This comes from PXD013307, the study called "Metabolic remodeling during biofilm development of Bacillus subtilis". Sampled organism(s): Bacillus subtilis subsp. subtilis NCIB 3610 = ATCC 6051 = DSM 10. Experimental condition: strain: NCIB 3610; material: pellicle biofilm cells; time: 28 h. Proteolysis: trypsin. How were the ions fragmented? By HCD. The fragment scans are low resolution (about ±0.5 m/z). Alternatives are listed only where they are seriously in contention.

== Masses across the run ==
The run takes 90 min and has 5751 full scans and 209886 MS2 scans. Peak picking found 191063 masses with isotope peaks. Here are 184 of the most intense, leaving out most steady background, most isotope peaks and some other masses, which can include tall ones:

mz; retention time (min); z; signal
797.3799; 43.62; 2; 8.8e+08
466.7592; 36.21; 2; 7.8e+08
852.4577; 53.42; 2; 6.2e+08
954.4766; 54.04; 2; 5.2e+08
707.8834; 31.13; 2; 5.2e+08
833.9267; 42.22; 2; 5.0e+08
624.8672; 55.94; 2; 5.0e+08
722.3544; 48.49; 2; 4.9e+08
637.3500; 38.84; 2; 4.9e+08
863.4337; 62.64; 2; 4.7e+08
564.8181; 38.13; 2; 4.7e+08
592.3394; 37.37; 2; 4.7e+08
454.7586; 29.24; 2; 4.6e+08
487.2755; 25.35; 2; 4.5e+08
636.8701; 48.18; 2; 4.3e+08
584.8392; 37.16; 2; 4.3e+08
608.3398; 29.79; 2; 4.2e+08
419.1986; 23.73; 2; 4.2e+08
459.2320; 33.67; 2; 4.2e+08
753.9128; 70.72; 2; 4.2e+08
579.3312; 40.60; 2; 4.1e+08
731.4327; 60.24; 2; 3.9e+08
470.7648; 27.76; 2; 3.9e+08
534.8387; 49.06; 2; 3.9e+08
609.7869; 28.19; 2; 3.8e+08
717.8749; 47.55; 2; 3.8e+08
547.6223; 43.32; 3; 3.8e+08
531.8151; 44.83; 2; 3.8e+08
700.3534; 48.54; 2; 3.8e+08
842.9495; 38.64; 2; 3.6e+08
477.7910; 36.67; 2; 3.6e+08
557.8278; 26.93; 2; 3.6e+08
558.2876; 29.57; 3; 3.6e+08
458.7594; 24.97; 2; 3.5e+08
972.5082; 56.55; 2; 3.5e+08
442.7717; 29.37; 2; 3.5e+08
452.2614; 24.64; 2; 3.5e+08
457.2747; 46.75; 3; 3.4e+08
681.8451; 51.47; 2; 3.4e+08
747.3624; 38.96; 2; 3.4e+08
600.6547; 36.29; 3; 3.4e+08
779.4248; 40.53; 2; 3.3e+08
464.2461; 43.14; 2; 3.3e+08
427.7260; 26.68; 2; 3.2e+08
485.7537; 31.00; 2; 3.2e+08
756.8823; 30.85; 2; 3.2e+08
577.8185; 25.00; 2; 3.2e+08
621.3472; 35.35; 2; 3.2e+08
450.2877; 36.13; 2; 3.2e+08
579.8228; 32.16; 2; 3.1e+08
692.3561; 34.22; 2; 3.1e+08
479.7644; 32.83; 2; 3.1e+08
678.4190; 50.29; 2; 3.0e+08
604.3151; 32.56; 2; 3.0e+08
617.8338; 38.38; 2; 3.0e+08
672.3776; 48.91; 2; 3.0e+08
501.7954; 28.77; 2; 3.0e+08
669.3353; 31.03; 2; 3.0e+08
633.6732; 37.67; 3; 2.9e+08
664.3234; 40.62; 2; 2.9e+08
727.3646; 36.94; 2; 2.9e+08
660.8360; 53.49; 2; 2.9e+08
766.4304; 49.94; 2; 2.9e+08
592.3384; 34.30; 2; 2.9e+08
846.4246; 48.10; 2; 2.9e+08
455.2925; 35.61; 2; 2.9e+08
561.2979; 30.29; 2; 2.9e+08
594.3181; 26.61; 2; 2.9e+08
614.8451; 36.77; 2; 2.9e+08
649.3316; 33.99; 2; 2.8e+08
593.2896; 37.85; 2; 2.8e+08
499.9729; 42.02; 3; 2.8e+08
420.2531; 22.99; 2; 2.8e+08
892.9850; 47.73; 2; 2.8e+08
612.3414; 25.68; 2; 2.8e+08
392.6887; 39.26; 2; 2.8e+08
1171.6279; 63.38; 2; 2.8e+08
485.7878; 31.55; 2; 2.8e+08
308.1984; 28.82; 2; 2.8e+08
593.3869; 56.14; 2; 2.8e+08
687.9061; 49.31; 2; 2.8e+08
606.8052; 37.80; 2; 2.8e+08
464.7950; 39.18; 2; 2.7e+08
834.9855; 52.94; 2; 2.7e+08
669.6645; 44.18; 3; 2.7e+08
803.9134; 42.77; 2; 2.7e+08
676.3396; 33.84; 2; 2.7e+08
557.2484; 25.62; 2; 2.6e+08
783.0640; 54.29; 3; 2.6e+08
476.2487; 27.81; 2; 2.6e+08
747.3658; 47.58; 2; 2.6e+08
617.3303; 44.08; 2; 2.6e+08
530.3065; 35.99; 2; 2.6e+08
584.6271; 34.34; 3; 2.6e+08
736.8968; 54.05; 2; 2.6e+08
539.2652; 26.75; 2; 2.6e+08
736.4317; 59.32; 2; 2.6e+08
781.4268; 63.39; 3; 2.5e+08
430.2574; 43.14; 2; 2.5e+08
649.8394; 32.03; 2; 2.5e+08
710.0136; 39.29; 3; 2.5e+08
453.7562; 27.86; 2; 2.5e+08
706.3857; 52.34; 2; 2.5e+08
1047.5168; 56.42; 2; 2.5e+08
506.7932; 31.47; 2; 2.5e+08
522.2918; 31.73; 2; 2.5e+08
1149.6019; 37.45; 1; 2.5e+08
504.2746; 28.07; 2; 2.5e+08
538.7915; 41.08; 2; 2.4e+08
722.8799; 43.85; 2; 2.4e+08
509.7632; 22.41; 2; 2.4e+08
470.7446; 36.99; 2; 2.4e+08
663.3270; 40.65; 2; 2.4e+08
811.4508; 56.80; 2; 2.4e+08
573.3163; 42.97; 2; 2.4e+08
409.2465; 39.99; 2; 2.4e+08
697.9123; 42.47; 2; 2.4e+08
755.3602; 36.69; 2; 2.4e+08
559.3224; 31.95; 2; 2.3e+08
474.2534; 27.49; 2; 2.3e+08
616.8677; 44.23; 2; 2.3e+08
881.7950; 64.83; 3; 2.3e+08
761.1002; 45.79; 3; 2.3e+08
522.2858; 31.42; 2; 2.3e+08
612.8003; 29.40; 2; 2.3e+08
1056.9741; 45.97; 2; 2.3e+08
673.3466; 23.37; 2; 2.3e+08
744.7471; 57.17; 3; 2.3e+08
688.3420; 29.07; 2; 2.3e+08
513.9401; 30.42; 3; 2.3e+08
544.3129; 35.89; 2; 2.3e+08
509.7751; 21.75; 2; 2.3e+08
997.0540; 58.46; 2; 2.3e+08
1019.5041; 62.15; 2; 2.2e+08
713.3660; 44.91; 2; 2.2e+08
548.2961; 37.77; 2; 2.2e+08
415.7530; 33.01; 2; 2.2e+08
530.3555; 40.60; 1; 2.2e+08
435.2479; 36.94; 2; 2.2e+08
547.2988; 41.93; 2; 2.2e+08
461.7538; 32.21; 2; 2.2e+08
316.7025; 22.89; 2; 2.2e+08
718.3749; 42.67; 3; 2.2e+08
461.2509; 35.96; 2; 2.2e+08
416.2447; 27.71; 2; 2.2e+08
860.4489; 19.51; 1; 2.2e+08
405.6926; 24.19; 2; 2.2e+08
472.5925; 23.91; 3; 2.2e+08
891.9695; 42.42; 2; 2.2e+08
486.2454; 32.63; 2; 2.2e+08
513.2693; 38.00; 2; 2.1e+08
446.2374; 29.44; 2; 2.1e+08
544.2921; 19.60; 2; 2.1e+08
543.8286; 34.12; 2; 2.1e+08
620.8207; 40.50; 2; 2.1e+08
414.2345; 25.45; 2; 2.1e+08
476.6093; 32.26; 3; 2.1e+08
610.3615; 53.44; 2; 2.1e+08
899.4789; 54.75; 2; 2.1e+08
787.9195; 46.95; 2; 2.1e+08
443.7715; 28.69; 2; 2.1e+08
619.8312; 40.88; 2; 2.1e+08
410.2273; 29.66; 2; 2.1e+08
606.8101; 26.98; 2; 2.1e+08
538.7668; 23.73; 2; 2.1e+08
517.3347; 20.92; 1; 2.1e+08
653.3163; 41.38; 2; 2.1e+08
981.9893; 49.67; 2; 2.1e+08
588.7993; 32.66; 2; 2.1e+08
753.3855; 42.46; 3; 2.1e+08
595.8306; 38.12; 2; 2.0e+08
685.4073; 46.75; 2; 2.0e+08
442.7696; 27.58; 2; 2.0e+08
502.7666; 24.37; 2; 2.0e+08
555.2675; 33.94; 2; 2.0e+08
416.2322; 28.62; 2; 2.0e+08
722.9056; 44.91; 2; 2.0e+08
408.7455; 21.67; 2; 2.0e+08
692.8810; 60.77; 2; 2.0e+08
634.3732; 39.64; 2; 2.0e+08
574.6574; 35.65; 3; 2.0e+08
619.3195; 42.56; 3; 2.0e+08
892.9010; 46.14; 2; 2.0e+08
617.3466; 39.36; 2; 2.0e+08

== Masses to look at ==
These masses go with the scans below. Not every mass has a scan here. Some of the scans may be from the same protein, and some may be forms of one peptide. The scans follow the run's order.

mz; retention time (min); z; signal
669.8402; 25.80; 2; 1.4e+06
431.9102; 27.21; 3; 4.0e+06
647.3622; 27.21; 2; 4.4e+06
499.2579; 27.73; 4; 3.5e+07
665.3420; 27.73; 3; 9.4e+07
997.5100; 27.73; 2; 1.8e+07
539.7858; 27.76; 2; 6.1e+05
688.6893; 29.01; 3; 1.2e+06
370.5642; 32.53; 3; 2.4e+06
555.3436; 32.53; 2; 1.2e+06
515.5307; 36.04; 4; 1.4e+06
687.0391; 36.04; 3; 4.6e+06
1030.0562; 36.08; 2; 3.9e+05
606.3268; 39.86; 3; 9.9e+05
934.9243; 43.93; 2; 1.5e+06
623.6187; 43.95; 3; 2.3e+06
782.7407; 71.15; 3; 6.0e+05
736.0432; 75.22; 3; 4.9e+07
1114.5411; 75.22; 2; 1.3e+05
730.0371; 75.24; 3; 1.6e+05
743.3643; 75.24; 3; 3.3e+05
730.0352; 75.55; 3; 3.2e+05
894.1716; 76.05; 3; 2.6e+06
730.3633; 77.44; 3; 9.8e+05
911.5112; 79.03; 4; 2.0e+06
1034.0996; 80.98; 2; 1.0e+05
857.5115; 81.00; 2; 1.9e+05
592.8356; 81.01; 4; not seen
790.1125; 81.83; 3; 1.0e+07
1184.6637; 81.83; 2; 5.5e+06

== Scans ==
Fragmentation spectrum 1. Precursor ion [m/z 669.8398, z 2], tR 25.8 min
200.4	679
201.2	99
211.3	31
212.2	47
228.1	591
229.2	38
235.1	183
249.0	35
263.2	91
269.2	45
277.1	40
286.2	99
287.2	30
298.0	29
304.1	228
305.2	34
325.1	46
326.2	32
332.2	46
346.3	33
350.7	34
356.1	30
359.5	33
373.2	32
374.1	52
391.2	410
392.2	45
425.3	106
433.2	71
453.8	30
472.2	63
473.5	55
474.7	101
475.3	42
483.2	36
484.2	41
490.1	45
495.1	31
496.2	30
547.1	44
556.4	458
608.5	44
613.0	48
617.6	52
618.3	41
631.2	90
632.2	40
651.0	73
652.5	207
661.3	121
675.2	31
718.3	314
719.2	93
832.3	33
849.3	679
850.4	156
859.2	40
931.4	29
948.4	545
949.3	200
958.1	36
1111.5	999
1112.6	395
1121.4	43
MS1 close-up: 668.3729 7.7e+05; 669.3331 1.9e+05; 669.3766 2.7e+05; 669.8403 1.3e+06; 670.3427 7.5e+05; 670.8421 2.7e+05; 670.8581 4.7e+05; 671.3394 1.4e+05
Proposed peptides:
1. NIYVMSK(+70.04)EER (prob. 85%)
Assigned peaks: 228.1 = b2 | 304.1 = y2 | 373.2 = b3-H2O | 374.1 = b3-NH3 | 391.2 = b3 | 392.2 = b3 13C | 425.3 = y6²⁺ | 433.2 = y3 | 472.2 = b4-H2O | 474.7 = y7²⁺ | 556.4 = y8²⁺ | 631.2 = y4 | 632.2 = y4 13C | 718.3 = y5 | 719.2 = y5 13C | 832.3 = y6-NH3 | 849.3 = y6 | 850.4 = y6 13C | 931.4 = y7-NH3 | 948.4 = y7 | 949.3 = y7 13C | 1111.5 = y8 | 1112.6 = y8 13C

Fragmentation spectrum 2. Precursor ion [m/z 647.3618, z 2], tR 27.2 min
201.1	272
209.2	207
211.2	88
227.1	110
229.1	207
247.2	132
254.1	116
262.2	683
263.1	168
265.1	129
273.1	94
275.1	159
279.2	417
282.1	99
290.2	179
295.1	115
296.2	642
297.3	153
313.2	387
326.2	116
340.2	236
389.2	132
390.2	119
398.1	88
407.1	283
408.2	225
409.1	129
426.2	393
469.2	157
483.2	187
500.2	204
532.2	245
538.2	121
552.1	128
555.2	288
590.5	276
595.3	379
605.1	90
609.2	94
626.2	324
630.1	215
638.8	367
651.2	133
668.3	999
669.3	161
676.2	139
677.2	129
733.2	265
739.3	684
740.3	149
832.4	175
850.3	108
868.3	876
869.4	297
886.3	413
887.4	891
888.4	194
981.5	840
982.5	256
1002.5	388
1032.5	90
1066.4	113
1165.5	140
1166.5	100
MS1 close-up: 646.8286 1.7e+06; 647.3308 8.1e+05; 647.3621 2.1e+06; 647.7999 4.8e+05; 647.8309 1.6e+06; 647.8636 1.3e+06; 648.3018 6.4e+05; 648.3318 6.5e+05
Proposed peptides:
1. NK(+70.04)LEAPAPIDR (prob. 90%)
Assigned peaks: 290.2 = y2 | 295.1 = b2-H2O | 296.2 = b2-NH3 | 313.2 = b2 | 398.1 = a3 | 426.2 = b3 | 483.2 = y4-NH3 | 500.2 = y4 | 538.2 = b4-NH3 | 555.2 = b4 | 590.5 = y10²⁺ | 609.2 = b5-NH3 | 626.2 = b5 | 638.8 = parent-H2O²⁺ | 668.3 = y6 | 669.3 = y6 13C | 739.3 = y7 | 740.3 = y7 13C | 868.3 = y8 | 869.4 = y8 13C | 981.5 = y9 | 982.5 = y9 13C

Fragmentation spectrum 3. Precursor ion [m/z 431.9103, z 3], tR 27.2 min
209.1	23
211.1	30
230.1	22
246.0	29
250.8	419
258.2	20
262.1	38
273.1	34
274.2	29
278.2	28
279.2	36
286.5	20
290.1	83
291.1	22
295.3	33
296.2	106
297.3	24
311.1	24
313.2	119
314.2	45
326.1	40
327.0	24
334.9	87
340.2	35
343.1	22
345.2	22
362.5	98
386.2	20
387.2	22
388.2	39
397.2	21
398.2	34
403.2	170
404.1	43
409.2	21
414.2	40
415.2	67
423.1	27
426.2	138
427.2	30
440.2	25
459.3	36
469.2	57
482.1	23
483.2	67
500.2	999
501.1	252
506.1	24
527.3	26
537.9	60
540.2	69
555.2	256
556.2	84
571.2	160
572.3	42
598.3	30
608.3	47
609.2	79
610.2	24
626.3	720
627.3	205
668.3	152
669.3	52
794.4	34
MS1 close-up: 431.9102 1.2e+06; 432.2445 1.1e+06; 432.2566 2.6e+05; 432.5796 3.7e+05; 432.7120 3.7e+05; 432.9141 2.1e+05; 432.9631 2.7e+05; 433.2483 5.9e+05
Same neutral mass as scan 2, in a different charge state and at about the same time. Shared peaks include scan 2's b2, b3, b4, b5, y2, y4 and y6.
Proposed peptides:
1. NK(+70.04)LEAPAPIDR (prob. 90%)
Assigned peaks: 250.8 = y4²⁺ | 290.1 = y2 | 296.2 = b2-NH3 | 313.2 = b2 | 334.9 = y6²⁺ | 362.5 = b6²⁺ | 403.2 = y3 | 404.1 = y3 13C | 426.2 = b3 | 427.2 = b3 13C | 500.2 = y4 | 501.1 = y4 13C | 555.2 = b4 | 556.2 = b4 13C | 571.2 = y5 | 572.3 = y5 13C | 626.3 = b5 | 627.3 = b5 13C | 668.3 = y6 | 669.3 = y6 13C | 794.4 = b7

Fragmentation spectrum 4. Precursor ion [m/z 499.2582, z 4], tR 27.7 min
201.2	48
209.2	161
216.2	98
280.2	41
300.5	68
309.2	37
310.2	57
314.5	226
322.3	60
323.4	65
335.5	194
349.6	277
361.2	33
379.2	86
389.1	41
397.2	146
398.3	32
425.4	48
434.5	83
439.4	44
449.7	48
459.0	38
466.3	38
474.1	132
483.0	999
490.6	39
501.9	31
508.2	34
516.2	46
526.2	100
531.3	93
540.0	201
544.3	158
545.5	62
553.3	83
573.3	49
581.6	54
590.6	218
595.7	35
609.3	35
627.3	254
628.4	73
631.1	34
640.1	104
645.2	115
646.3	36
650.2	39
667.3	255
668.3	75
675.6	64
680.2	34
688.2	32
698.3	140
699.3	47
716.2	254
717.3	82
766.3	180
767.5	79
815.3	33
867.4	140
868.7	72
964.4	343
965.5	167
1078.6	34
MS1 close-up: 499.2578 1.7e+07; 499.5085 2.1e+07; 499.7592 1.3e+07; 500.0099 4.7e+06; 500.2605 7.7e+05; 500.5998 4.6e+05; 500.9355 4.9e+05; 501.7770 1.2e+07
Proposed peptides:
1. HATSFTAVTNPTVNSYKR (prob. 99%)
Assigned peaks: 310.2 = b3 | 379.2 = b4-H2O | 397.2 = b4 | 398.3 = b4 13C | 466.3 = y3 | 483.0 = y8²⁺ | 526.2 = b5-H2O | 540.0 = y9²⁺ | 544.3 = b5 | 553.3 = y4 | 627.3 = b6-H2O | 628.4 = b6-H2O 13C | 640.1 = y11²⁺ | 645.2 = b6 | 646.3 = b6 13C | 667.3 = y5 | 668.3 = y5 13C | 698.3 = b7-H2O | 699.3 = b7-H2O 13C | 716.2 = b7 | 717.3 = b7 13C | 766.3 = y6 | 767.5 = y6 13C | 815.3 = b8 | 867.4 = y7 | 964.4 = y8 | 965.5 = y8 13C | 1078.6 = y9

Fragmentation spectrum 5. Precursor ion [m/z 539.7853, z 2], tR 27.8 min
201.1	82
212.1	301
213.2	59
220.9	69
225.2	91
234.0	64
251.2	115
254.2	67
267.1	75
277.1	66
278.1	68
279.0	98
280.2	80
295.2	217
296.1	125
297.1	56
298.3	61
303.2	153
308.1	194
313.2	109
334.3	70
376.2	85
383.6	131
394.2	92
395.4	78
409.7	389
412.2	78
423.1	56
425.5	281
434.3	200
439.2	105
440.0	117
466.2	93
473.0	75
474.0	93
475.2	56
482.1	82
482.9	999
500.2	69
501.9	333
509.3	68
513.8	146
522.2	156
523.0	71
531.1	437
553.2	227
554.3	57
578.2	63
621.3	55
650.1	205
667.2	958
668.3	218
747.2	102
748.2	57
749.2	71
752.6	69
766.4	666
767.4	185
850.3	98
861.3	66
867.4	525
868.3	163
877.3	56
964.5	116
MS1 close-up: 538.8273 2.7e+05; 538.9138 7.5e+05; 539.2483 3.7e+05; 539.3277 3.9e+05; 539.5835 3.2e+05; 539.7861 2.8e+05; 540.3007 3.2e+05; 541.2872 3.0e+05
Compared with scan 4, the neutral mass is about 915.45 Da lighter. The two peak together, so the shorter may have broken off the longer in the ion source. The peaks in common include scan 4's y3, y4, y5, y6, y7, y8 and y8²⁺.
Proposed peptides:
1. NPTVNSYKR (prob. 99%)
Assigned peaks: 212.1 = b2 | 277.1 = y4²⁺ | 295.2 = b3-H2O | 303.2 = y2 | 313.2 = b3 | 334.3 = y5²⁺ | 383.6 = y6²⁺ | 394.2 = b4-H2O | 412.2 = b4 | 434.3 = y7²⁺ | 466.2 = y3 | 482.9 = y8²⁺ | 509.3 = b5-NH3 | 531.1 = parent-H2O²⁺ | 553.2 = y4 | 554.3 = y4 13C | 667.2 = y5 | 668.3 = y5 13C | 766.4 = y6 | 767.4 = y6 13C | 867.4 = y7 | 868.3 = y7 13C | 964.5 = y8

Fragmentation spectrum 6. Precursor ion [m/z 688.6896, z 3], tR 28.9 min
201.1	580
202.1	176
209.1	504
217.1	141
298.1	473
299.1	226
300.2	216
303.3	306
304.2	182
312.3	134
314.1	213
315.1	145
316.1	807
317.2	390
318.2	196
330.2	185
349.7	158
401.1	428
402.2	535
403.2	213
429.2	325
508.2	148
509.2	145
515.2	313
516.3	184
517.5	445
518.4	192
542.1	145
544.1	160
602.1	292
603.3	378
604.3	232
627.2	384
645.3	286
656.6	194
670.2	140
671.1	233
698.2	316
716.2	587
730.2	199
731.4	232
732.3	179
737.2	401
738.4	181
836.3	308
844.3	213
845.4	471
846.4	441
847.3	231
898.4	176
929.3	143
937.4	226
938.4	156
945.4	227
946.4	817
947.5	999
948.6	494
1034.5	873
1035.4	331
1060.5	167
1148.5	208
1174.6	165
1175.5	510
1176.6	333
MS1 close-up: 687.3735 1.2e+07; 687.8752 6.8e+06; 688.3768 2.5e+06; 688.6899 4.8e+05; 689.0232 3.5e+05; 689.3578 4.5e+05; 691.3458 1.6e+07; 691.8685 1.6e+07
Compared with scan 4, this peptide measures about 70.04 Da heavier. Recurring here: scan 4's b5, b6 and b7. Moved by the same mass: scan 4's y5 to 737.2, y6 to 836.3, y7 to 937.4, y8 to 1034.5, y9 to 1148.5.
Proposed peptides:
1. HATSFTAVTNPTVNSYK(+70.04)R (prob. 80%)
Assigned peaks: 209.1 = b2 | 312.3 = y4²⁺ | 544.1 = b5 | 627.2 = b6-H2O | 645.3 = b6 | 698.2 = b7-H2O | 716.2 = b7 | 737.2 = y5 | 738.4 = y5 13C | 836.3 = y6 | 898.4 = b9-H2O | 937.4 = y7 | 938.4 = y7 13C | 945.4 = b17²⁺ | 1034.5 = y8 | 1035.4 = y8 13C | 1148.5 = y9

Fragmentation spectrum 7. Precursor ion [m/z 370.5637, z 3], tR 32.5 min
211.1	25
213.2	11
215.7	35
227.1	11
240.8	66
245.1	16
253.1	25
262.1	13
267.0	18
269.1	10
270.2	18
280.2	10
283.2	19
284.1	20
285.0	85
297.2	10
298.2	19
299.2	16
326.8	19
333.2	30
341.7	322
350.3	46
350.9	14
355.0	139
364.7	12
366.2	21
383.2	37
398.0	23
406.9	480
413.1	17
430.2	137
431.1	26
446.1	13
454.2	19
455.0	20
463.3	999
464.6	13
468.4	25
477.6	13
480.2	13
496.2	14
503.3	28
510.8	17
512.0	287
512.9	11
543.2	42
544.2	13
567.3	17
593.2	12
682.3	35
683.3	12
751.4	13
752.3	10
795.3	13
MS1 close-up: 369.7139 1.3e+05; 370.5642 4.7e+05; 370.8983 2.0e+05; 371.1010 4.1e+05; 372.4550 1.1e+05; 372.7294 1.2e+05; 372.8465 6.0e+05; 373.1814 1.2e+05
Proposed peptides:
1. SPLIRIPASR (prob. 99%)
Assigned peaks: 215.7 = y4²⁺ | 333.2 = y3 | 341.7 = y9³⁺ | 350.3 = y6²⁺ | 383.2 = a4 | 406.9 = y7²⁺ | 430.2 = y4 | 431.1 = y4 13C | 463.3 = y8²⁺ | 468.4 = b9²⁺ | 512.0 = y9²⁺ | 543.2 = y5 | 544.2 = y5 13C

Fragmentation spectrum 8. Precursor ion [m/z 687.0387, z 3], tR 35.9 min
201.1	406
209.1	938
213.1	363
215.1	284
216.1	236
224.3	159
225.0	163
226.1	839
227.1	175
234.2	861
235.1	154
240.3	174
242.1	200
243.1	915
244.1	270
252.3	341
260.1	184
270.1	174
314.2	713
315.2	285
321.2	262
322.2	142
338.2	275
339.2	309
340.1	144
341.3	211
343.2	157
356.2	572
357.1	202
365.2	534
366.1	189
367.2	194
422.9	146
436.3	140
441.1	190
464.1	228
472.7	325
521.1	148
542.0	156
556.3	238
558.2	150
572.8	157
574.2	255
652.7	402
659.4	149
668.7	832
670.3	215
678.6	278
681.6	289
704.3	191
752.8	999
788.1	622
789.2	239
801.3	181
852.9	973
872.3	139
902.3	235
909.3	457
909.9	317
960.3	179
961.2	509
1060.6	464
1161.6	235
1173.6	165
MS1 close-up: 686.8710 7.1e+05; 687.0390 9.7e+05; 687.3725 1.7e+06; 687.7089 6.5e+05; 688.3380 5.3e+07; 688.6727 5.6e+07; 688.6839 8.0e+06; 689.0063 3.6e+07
Proposed peptides:
1. NKLEAPAPIDRNIYVMSK (prob. 99%)
Assigned peaks: 215.1 = a2 | 225.0 = b2-H2O | 226.1 = b2-NH3 | 234.2 = y2 | 243.1 = b2 | 314.2 = y5²⁺ | 338.2 = b3-H2O | 356.2 = b3 | 357.1 = b3 13C | 365.2 = y3 | 366.1 = y3 13C | 556.3 = b5 | 668.7 = y11²⁺ | 704.3 = y12²⁺ | 752.8 = y13²⁺ | 788.1 = y14²⁺ | 852.9 = y15²⁺ | 909.3 = y16²⁺

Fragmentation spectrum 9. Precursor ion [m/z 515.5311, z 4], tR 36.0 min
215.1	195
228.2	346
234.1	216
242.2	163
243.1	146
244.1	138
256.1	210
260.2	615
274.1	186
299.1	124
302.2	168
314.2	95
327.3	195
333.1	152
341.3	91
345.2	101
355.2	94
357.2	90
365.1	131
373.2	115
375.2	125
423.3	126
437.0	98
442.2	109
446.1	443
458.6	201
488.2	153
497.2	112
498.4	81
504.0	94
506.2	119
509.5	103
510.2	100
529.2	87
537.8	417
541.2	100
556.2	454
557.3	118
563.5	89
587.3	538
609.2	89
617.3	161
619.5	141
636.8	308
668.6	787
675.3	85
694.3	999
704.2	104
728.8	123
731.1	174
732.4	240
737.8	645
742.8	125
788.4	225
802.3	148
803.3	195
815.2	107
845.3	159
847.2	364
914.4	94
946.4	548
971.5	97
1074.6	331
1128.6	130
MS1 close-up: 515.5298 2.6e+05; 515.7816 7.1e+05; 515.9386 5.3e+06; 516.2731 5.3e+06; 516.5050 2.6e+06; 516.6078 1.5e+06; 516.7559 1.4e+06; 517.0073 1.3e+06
The same neutral mass as scan 8, at another charge and at about the same time. Shared peaks include scan 8's b5, y2, y3, y5²⁺, y11²⁺, y12²⁺ and y14²⁺.
Proposed peptides:
1. NKLEAPAPIDRNIYVMSK (prob. 99%)
Assigned peaks: 215.1 = a2 | 234.1 = y2 | 314.2 = y5²⁺ | 327.3 = b6²⁺ | 365.1 = y3 | 446.1 = y11³⁺ | 556.2 = b5 | 557.3 = b5 13C | 563.5 = y9²⁺ | 668.6 = y11²⁺ | 704.2 = y12²⁺ | 788.4 = y14²⁺

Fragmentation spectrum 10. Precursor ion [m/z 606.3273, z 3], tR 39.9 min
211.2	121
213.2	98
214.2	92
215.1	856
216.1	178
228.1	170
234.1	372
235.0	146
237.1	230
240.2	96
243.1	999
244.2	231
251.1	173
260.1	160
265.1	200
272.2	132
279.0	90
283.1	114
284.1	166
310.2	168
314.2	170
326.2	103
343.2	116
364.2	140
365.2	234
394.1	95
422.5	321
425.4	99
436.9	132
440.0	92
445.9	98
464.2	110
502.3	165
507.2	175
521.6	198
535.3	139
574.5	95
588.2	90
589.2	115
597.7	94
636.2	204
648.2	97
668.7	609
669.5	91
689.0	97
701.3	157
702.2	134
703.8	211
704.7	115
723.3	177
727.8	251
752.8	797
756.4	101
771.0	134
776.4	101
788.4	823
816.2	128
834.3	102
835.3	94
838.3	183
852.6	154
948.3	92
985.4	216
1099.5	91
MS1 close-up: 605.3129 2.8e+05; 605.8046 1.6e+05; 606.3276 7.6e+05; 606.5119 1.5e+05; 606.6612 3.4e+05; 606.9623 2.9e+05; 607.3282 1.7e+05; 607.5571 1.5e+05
Relative to scan 8, the neutral mass is about 242.13 Da lighter. Recurring here: that scan's y2, y3, y11²⁺, y13²⁺, y14²⁺ and y15²⁺. Shifted by that mass: scan 8's b5 to 314.2 (b3 here).
Proposed peptides:
1. LEAPAPIDRNIYVMSK (prob. 99%)
Assigned peaks: 215.1 = a2 | 234.1 = y2 | 243.1 = b2 | 314.2 = b3 | 365.2 = y3 | 464.2 = y4 | 668.7 = y11²⁺ | 703.8 = y12²⁺ | 752.8 = y13²⁺ | 788.4 = y14²⁺ | 852.6 = y15²⁺

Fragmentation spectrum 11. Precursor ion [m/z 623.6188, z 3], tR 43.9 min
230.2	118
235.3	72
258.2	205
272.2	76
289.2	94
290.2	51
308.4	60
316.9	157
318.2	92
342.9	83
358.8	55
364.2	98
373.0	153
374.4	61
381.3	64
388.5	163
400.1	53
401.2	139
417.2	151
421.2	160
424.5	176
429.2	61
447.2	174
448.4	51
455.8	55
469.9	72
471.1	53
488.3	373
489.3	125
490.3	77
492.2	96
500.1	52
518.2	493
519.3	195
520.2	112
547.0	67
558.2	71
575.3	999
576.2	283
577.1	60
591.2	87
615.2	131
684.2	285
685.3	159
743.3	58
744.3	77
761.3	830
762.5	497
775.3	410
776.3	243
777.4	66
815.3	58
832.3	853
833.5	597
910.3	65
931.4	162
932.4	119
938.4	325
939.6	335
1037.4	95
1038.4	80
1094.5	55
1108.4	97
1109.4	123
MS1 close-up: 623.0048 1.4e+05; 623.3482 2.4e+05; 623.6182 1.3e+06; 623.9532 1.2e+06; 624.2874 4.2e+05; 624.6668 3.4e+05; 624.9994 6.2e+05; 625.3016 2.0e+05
Proposed peptides:
1. PGYEAPC(+57.02)YVAWSAQNR (prob. 99%)
Assigned peaks: 272.2 = y2-NH3 | 289.2 = y2 | 381.3 = y6²⁺ | 400.1 = y3-NH3 | 417.2 = y3 | 429.2 = b4-H2O | 447.2 = b4 | 448.4 = b4 13C | 488.3 = y4 | 489.3 = y4 13C | 500.1 = b5-H2O | 518.2 = b5 | 558.2 = y5-NH3 | 575.3 = y5 | 576.2 = y5 13C | 615.2 = b6 | 743.3 = y6-H2O | 744.3 = y6-NH3 | 761.3 = y6 | 762.5 = y6 13C | 775.3 = b7 | 815.3 = y7-NH3 | 832.3 = y7 | 931.4 = y8 | 932.4 = y8 13C | 938.4 = b8 | 1037.4 = b9 | 1038.4 = b9 13C | 1094.5 = y9 | 1108.4 = b10

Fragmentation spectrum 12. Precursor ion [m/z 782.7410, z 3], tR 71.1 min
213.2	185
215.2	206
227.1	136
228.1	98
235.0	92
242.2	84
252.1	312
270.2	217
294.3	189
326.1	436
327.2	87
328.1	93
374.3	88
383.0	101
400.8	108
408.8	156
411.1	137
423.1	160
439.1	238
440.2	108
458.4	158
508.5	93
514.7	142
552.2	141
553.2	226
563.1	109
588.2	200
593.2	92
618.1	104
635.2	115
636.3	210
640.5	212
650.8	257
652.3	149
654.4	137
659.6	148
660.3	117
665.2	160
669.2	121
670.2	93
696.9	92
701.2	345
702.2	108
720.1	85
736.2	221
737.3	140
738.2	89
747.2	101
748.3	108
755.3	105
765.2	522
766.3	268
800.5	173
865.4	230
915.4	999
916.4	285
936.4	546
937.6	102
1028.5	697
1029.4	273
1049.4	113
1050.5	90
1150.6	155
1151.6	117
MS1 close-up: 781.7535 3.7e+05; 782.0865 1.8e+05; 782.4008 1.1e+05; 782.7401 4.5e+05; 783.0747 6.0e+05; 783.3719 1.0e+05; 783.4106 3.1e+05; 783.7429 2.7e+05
Proposed peptides:
1. RMENGIVDLPATLAEALEEFK (prob. 99%)
Assigned peaks: 400.8 = b7²⁺ | 423.1 = y3 | 458.4 = b8²⁺ | 514.7 = b9²⁺ | 552.2 = y4 | 588.2 = b5 | 660.3 = y12²⁺ | 665.2 = y5 | 696.9 = b13-H2O²⁺ | 701.2 = b6 | 702.2 = b6 13C | 736.2 = y6 | 865.4 = y7 | 915.4 = b8 | 916.4 = b8 13C | 936.4 = y8 | 937.6 = y8 13C | 1028.5 = b9 | 1029.4 = b9 13C | 1049.4 = y9 | 1050.5 = y9 13C | 1150.6 = y10 | 1151.6 = y10 13C

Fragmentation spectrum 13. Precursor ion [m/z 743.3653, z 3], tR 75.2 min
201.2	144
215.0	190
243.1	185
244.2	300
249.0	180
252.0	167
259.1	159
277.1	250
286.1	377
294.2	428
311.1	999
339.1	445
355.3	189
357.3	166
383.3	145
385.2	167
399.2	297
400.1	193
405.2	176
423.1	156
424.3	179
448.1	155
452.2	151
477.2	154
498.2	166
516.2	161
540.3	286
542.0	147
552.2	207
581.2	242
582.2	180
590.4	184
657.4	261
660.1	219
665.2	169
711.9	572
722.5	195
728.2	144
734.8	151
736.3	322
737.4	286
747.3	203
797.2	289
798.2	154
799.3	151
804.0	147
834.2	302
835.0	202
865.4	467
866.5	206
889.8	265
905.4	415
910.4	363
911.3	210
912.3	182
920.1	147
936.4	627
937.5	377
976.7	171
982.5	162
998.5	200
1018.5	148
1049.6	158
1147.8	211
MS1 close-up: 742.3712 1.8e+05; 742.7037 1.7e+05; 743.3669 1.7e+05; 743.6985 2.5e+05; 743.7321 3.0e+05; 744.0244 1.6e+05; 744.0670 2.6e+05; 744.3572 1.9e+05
Relative to scan 12, the neutral mass is about 118.13 Da lighter. Recurring here: that scan's y3, y4, y5, y6, y7, y8 and y9. Shifted by that mass: that scan's b8 to 797.2 (b7 here), b9 to 910.4 (b8 here).
Proposed peptides:
1. M(+15.99)ENGIVDLPATLAEALEEFK with a sodium ion in place of a proton (+21.982 Da); the site is not settled (prob. 90%)
Assigned peaks: 249.0 = a2 | 259.1 = b2-H2O | 277.1 = b2 | 294.2 = y2 | 405.2 = y3-H2O | 423.1 = y3 | 448.1 = b4 | 552.2 = y4 | 590.4 = b11²⁺ | 660.1 = b6 or y12²⁺ | 665.2 = y5 | 736.3 = y6 | 797.2 = b7 | 798.2 = b7 13C | 834.2 = y15²⁺ | 865.4 = y7 | 866.5 = y7 13C | 910.4 = b8 | 911.3 = b8 13C | 936.4 = y8 | 937.5 = y8 13C | 976.7 = y18²⁺ | 1049.6 = y9

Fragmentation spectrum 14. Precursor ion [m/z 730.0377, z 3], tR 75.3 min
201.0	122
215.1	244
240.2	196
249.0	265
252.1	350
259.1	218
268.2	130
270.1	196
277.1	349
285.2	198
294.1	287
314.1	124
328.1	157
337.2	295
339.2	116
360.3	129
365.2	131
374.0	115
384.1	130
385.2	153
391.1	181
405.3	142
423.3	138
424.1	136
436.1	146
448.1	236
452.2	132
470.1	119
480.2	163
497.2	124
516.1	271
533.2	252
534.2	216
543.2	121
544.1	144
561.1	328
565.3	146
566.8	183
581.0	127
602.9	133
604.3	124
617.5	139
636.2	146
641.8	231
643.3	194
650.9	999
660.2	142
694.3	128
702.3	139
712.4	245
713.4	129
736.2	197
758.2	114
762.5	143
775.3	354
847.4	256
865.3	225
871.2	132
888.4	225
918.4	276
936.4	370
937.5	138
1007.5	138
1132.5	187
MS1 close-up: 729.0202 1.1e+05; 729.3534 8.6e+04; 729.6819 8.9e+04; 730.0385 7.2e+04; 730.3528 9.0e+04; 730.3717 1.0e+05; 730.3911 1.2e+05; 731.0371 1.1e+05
Proposed peptides: unidentified

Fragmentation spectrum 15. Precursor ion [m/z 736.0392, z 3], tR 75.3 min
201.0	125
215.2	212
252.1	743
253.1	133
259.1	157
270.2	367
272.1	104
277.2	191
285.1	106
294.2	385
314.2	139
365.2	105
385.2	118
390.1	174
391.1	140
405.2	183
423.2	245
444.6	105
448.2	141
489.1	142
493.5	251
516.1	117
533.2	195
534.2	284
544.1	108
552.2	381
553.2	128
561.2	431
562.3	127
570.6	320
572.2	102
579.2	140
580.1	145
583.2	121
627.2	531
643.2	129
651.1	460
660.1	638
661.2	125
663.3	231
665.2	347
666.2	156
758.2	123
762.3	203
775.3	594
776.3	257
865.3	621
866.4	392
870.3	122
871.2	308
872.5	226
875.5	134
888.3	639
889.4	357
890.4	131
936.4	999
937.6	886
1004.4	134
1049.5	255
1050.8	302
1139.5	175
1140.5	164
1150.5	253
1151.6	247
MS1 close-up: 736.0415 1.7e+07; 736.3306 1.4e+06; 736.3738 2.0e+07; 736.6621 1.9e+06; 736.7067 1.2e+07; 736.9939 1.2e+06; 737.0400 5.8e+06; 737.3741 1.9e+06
Compared with scan 13, the neutral mass is about 21.98 Da lighter. The peaks in common include that scan's b4, y2, y3, y4, y5, y7, y8 and y9. Moved by the same mass, divided by the ion's charge: scan 13's b7 to 775.3, b8 to 888.3, b11²⁺ to 579.2.
Proposed peptides:
1. M(+15.99)ENGIVDLPATLAEALEEFK (prob. 99%)
Assigned peaks: 294.2 = y2 | 423.2 = y3 | 448.2 = b4 | 533.2 = a5 | 544.1 = b5-NH3 | 552.2 = y4 | 553.2 = y4 13C | 561.2 = b5 | 562.3 = b5 13C | 579.2 = b11²⁺ | 643.2 = b6-NH3 | 660.1 = y12²⁺ | 665.2 = y5 | 666.2 = y5 13C | 758.2 = b7-NH3 | 762.3 = b15-H2O²⁺ | 775.3 = b7 | 776.3 = b7 13C | 865.3 = y7 | 866.4 = y7 13C | 888.3 = b8 | 889.4 = b8 13C | 936.4 = y8 | 1049.5 = y9 | 1139.5 = b11-H2O | 1150.5 = y10

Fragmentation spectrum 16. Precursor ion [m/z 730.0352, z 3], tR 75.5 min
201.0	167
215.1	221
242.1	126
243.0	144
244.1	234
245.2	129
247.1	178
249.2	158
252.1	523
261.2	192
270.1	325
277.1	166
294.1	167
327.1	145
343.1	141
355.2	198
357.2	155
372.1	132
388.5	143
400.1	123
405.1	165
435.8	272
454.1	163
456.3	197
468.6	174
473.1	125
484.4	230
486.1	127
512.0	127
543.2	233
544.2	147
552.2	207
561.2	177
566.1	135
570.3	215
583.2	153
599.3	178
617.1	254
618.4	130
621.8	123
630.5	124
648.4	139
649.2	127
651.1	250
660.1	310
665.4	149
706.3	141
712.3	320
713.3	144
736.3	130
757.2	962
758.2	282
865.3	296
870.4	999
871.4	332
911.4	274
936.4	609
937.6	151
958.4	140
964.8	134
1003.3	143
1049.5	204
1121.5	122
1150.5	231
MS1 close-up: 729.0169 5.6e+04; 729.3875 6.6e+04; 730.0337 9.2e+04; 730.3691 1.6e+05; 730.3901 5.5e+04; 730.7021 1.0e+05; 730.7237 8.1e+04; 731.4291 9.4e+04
Against scan 15, this peptide measures about 18.01 Da lighter. Shared peaks include scan 15's b5, y2, y4, y5, y7, y8, y9 and y10. Moved by the same mass, divided by the ion's charge: that scan's b7 to 757.2, b8 to 870.4, b11²⁺ to 570.3.
Proposed peptides:
1. M(+15.99)ENGIVD(-18.01)LPATLAEALEEFK (prob. 75%)
2. M(+15.99)E(-18.01)NGIVDLPATLAEALEEFK (prob. 5%)
The peaks do not settle the modification site.
Assigned peaks, assuming the first: 277.1 = b2 or y2-NH3 | 294.1 = y2 | 405.1 = y3-H2O | 552.2 = y4 | 561.2 = b5 | 570.3 = b11²⁺ | 660.1 = y12²⁺ or b6 | 665.4 = y5 | 736.3 = y6 | 757.2 = b7 | 758.2 = b7 13C | 865.3 = y7 | 870.4 = b8 | 871.4 = b8 13C | 936.4 = y8 | 937.6 = y8 13C | 1049.5 = y9 | 1121.5 = b11-H2O | 1150.5 = y10

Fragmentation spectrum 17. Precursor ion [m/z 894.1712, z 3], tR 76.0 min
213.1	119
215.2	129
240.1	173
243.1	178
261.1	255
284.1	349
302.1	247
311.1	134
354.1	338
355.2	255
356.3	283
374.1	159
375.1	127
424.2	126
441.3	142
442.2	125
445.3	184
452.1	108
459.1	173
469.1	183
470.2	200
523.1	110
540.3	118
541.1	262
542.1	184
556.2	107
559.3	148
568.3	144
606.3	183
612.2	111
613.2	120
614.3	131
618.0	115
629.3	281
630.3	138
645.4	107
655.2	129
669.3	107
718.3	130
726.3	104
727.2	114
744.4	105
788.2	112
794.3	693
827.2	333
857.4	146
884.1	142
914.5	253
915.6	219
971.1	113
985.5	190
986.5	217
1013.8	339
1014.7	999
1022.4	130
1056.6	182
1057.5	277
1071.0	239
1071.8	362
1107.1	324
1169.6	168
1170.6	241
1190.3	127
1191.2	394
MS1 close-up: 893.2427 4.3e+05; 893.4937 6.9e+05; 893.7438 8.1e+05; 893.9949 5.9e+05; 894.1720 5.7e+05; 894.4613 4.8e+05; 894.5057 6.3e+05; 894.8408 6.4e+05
Proposed peptides:
1. SVDPAANPYLALSVLLAAGLDGIK(+70.04)NK (prob. 90%)
Assigned peaks: 243.1 = y2-H2O | 261.1 = y2 | 284.1 = b3-H2O | 302.1 = b3 | 459.1 = y3 | 470.2 = b5 | 541.1 = b6 | 629.3 = y5 | 630.3 = y5 13C | 655.2 = b7 | 744.4 = y6 | 827.2 = y16²⁺ | 857.4 = y7 | 914.5 = y8 | 985.5 = y9 | 1013.8 = y19²⁺ | 1056.6 = y10 | 1071.0 = y20²⁺ | 1169.6 = y11 | 1190.3 = y23²⁺

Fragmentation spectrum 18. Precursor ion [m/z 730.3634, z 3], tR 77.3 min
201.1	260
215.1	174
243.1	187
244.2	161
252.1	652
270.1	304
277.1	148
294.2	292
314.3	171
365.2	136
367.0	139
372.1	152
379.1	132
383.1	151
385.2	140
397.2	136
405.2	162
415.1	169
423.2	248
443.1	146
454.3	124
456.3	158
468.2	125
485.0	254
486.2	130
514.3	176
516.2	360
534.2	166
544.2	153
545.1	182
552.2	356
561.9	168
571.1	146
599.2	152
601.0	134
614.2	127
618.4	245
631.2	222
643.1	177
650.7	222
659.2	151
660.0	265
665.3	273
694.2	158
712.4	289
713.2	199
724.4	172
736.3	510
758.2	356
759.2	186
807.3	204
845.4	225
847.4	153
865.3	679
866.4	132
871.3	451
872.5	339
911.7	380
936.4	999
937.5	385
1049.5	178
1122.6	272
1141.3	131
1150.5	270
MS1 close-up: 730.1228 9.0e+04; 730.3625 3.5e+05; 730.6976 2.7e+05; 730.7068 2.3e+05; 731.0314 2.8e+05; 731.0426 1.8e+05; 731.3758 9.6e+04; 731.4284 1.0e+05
Compared with scan 15, the neutral mass is about 17.03 Da lighter. Shared peaks include that scan's y3, y4, y5, y7, y8, y9, y10 and y12²⁺. Shifted by that mass: that scan's b5 to 544.2, b7 to 758.2, b8 to 871.3.
Proposed peptides:
1. M(+15.99)EN(-17.03)GIVDLPATLAEALEEFK (prob. 70%)
Assigned peaks: 277.1 = b2 or y2-NH3 | 294.2 = y2 | 405.2 = y3-H2O | 423.2 = y3 | 516.2 = a5 | 544.2 = b5 | 552.2 = y4 | 561.9 = b11-H2O²⁺ | 618.4 = b12-H2O²⁺ | 643.1 = b6 | 660.0 = y12²⁺ | 665.3 = y5 | 724.4 = parent-H2O³⁺ | 736.3 = y6 | 758.2 = b7 | 759.2 = b7 13C | 847.4 = y7-H2O | 865.3 = y7 | 866.4 = y7 13C | 871.3 = b8 | 936.4 = y8 | 937.5 = y8 13C | 1049.5 = y9 | 1150.5 = y10

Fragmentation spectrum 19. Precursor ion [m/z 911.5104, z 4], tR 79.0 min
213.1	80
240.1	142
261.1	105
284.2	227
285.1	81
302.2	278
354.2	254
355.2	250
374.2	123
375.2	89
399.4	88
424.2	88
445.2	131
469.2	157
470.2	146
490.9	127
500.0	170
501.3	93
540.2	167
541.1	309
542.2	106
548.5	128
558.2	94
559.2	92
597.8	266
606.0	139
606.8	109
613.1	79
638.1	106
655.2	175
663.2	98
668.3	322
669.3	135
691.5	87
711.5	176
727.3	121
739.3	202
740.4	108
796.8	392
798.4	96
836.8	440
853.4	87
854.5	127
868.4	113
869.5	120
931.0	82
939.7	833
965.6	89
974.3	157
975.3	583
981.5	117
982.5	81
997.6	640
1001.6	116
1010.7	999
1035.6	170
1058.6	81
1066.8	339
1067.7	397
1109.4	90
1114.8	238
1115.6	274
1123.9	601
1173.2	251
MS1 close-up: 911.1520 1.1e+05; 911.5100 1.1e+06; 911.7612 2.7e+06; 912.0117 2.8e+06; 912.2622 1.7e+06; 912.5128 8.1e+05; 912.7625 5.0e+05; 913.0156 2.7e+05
Proposed peptides:
1. SVDPAANPYLALSVLLAAGLDGIK(+70.04)NKLEAPAPIDR (prob. 30%)
2. SVDPAANPYLALSVLLAAGLDGIKNK(+70.04)LEAPAPIDR (prob. 10%)
The peaks do not settle the modification site.
Assigned peaks, assuming the first: 302.2 = b3 | 500.0 = y4 | 541.1 = b6 | 542.2 = b6 13C | 638.1 = b7-NH3 | 655.2 = b7 | 668.3 = y6 | 669.3 = y6 13C | 711.5 = y12²⁺ or y20³⁺ | 739.3 = y7 | 740.4 = y7 13C | 796.8 = y14²⁺ | 868.4 = y8 | 981.5 = y9 | 982.5 = y9 13C | 1066.8 = y20²⁺ | 1109.4 = y10

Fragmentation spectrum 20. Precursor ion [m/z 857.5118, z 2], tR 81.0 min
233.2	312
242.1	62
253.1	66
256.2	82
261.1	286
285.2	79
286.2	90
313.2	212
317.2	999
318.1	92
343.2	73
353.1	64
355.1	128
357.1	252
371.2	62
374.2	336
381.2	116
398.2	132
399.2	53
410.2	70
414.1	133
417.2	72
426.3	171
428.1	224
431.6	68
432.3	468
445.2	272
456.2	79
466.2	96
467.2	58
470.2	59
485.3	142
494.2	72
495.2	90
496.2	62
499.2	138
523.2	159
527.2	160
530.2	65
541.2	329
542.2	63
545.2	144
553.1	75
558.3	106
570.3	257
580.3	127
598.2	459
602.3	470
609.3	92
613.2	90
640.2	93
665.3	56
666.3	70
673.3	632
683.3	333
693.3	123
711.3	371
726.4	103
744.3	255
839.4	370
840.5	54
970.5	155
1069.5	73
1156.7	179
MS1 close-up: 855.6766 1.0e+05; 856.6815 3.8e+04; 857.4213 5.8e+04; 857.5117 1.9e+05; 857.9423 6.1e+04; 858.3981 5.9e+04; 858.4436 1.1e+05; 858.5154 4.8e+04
Proposed peptides:
1. PYLALSVLLAAGLDGIK (prob. 99%)
Assigned peaks: 233.2 = a2 | 242.1 = y2-H2O | 261.1 = b2 | 317.2 = y3 | 357.1 = b3-NH3 | 374.2 = b3 | 414.1 = y4-H2O | 417.2 = a4 | 428.1 = b4-NH3 | 432.3 = y4 | 445.2 = b4 | 530.2 = a5 | 545.2 = y5 | 558.3 = b5 | 602.3 = y6 | 673.3 = y7 | 726.4 = b7-H2O or y8-H2O | 744.3 = b7 or y8 | 839.4 = b8-H2O | 970.5 = y10 or b9 | 1069.5 = y11 | 1156.7 = y12

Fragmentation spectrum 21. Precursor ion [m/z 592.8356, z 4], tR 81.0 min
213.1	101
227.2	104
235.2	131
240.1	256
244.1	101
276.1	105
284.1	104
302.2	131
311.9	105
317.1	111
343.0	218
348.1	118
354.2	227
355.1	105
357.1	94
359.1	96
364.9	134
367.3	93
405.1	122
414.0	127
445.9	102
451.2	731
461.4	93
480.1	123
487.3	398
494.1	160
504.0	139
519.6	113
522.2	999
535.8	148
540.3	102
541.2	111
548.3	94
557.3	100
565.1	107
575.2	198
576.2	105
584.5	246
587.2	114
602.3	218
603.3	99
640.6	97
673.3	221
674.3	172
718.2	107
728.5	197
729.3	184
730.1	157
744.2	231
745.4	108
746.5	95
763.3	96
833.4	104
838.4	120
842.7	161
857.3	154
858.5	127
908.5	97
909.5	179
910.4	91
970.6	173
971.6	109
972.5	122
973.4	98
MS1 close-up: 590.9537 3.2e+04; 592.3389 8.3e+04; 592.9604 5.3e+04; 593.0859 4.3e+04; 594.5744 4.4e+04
Compared with scan 20, the neutral mass is about 654.30 Da heavier. The peaks in common include scan 20's y3, y6 and y7.
Proposed peptides:
1. SVDPAANPYLALSVLLAAGLDGIK (prob. 90%)
Assigned peaks: 302.2 = b3 | 317.1 = y3 | 541.2 = b6 | 602.3 = y6 | 603.3 = y6 13C | 673.3 = y7 | 744.2 = y8 | 857.3 = y9 or y17²⁺ | 970.6 = y10 | 971.6 = y10 13C

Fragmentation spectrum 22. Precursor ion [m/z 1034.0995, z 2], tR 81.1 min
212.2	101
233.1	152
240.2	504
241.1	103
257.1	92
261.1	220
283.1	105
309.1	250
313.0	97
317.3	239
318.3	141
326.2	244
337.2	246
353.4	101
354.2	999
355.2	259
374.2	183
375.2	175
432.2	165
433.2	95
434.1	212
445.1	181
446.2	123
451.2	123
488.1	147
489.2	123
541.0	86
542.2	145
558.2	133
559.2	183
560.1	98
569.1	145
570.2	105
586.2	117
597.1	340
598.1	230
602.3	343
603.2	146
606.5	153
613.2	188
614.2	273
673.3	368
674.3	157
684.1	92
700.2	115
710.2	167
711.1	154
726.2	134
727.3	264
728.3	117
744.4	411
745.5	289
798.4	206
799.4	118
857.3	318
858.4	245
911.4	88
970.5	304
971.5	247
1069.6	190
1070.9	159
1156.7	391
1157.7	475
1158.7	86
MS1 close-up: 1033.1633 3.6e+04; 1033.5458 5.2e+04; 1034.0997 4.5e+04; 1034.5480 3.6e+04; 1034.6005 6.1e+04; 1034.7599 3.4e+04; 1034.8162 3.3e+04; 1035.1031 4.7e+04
Compared with scan 21, the neutral mass is about 301.13 Da lighter. The peaks in common include that scan's y3, y6, y7, y8 and y10. Shifted by that mass: that scan's b6 to 240.2 (b3 here).
Proposed peptides:
1. PAANPYLALSVLLAAGLDGIK (prob. 99%)
Assigned peaks: 212.2 = a3 | 240.2 = b3 | 317.3 = y3 | 326.2 = a4 | 337.2 = b4-NH3 | 354.2 = b4 | 355.2 = b4 13C | 432.2 = y4 | 434.1 = b5-NH3 | 451.2 = b5 | 586.2 = a6 | 602.3 = y6 | 603.2 = y6 13C | 614.2 = b6 | 673.3 = y7 | 674.3 = y7 13C | 727.3 = b7 | 728.3 = b7 13C | 744.4 = y8 | 798.4 = b8 | 799.4 = b8 13C | 857.3 = y9 or y17²⁺ | 911.4 = b9 | 970.5 = y10 | 1069.6 = y11 | 1156.7 = y12

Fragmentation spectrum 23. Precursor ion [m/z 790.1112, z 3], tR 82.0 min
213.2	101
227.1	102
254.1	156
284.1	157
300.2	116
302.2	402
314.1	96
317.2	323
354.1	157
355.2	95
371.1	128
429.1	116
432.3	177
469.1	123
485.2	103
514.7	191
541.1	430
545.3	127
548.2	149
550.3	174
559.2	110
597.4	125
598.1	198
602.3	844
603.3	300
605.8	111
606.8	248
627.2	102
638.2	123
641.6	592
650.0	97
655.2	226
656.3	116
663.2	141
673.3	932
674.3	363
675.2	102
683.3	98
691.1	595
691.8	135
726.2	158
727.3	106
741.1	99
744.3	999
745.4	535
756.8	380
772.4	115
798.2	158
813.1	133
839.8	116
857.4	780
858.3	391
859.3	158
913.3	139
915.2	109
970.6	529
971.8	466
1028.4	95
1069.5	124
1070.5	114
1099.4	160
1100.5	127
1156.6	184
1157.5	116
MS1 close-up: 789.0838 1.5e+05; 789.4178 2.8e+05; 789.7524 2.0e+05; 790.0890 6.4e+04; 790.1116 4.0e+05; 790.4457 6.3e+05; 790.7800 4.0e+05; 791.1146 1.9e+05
Same neutral mass as scan 21, in a different charge state. Shared peaks include that scan's b3, b6, y3, y6, y7, y8 and y10.
Proposed peptides:
1. SVDPAANPYLALSVLLAAGLDGIK (prob. 99%)
Assigned peaks: 284.1 = b3-H2O | 300.2 = y3-NH3 | 302.2 = b3 | 317.2 = y3 | 432.3 = y4 | 541.1 = b6 | 545.3 = y5 | 602.3 = y6 | 603.3 = y6 13C | 606.8 = b12²⁺ | 638.2 = b7-NH3 | 641.6 = b13-H2O²⁺ | 655.2 = b7 | 656.3 = b7 13C | 673.3 = y7 | 674.3 = y7 13C | 691.1 = b14-H2O²⁺ | 744.3 = y8 | 745.4 = y8 13C | 756.8 = b15²⁺ | 813.1 = b16²⁺ | 857.4 = y9 | 858.3 = y9 13C | 915.2 = b9 | 970.6 = y10 | 1028.4 = b10 | 1069.5 = y11 | 1099.4 = b11 | 1100.5 = b11 13C | 1156.6 = y12 | 1157.5 = y12 13C

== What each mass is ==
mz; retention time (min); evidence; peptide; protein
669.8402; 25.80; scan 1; NIYVMSK(+70.04)EER; glnA
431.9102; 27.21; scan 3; NK(+70.04)LEAPAPIDR; glnA
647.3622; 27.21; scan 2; NK(+70.04)LEAPAPIDR; glnA
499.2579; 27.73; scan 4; HATSFTAVTNPTVNSYKR; glnA
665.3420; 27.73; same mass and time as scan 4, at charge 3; HATSFTAVTNPTVNSYKR; glnA
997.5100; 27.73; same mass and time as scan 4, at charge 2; HATSFTAVTNPTVNSYKR; glnA
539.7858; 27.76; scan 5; NPTVNSYKR; glnA
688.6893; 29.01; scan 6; HATSFTAVTNPTVNSYK(+70.04)R (uncertain); glnA, if the peptide is right
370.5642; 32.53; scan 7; SPLIRIPASR; glnA
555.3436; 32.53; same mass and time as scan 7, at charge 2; SPLIRIPASR; glnA
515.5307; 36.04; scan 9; NKLEAPAPIDRNIYVMSK; glnA
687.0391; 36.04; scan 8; NKLEAPAPIDRNIYVMSK; glnA
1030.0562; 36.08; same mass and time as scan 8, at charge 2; NKLEAPAPIDRNIYVMSK; glnA
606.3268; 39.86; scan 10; LEAPAPIDRNIYVMSK; glnA
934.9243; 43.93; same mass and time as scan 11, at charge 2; PGYEAPC(+57.02)YVAWSAQNR; glnA
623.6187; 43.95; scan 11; PGYEAPC(+57.02)YVAWSAQNR; glnA
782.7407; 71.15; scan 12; RMENGIVDLPATLAEALEEFK; glnA
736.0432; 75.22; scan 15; M(+15.99)ENGIVDLPATLAEALEEFK; glnA
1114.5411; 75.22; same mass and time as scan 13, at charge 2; M(+15.99)ENGIVDLPATLAEALEEFK + a sodium ion in place of a proton (+21.982 Da) (site open); glnA
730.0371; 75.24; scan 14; no label; -
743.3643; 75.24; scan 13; M(+15.99)ENGIVDLPATLAEALEEFK + a sodium ion in place of a proton (+21.982 Da) (site open); glnA
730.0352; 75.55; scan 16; M(+15.99)ENGIVD(-18.01)LPATLAEALEEFK (uncertain); glnA, if the peptide is right
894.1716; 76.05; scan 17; SVDPAANPYLALSVLLAAGLDGIK(+70.04)NK; glnA
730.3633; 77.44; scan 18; M(+15.99)EN(-17.03)GIVDLPATLAEALEEFK (uncertain); glnA, if the peptide is right
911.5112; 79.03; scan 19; SVDPAANPYLALSVLLAAGLDGIK(+70.04)NKLEAPAPIDR (only a guess); glnA, if the peptide is right
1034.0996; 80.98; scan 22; PAANPYLALSVLLAAGLDGIK; glnA
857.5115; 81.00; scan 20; PYLALSVLLAAGLDGIK; glnA
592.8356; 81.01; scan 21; SVDPAANPYLALSVLLAAGLDGIK; glnA
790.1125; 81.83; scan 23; SVDPAANPYLALSVLLAAGLDGIK; glnA
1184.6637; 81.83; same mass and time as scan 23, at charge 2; SVDPAANPYLALSVLLAAGLDGIK; glnA

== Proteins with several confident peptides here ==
- Scans 1, 2, 3, 4, 5, 7, 8, 9, 10, 11, 12, 13, 15, 17, 20, 21, 22 and 23: 14 peptides of Glutamine synthetase (glnA, P12425). These scans cover residues 281-298, 301-326 and 336-400 of its 444 residues. Scans 6, 16, 18 and 19 may belong here too.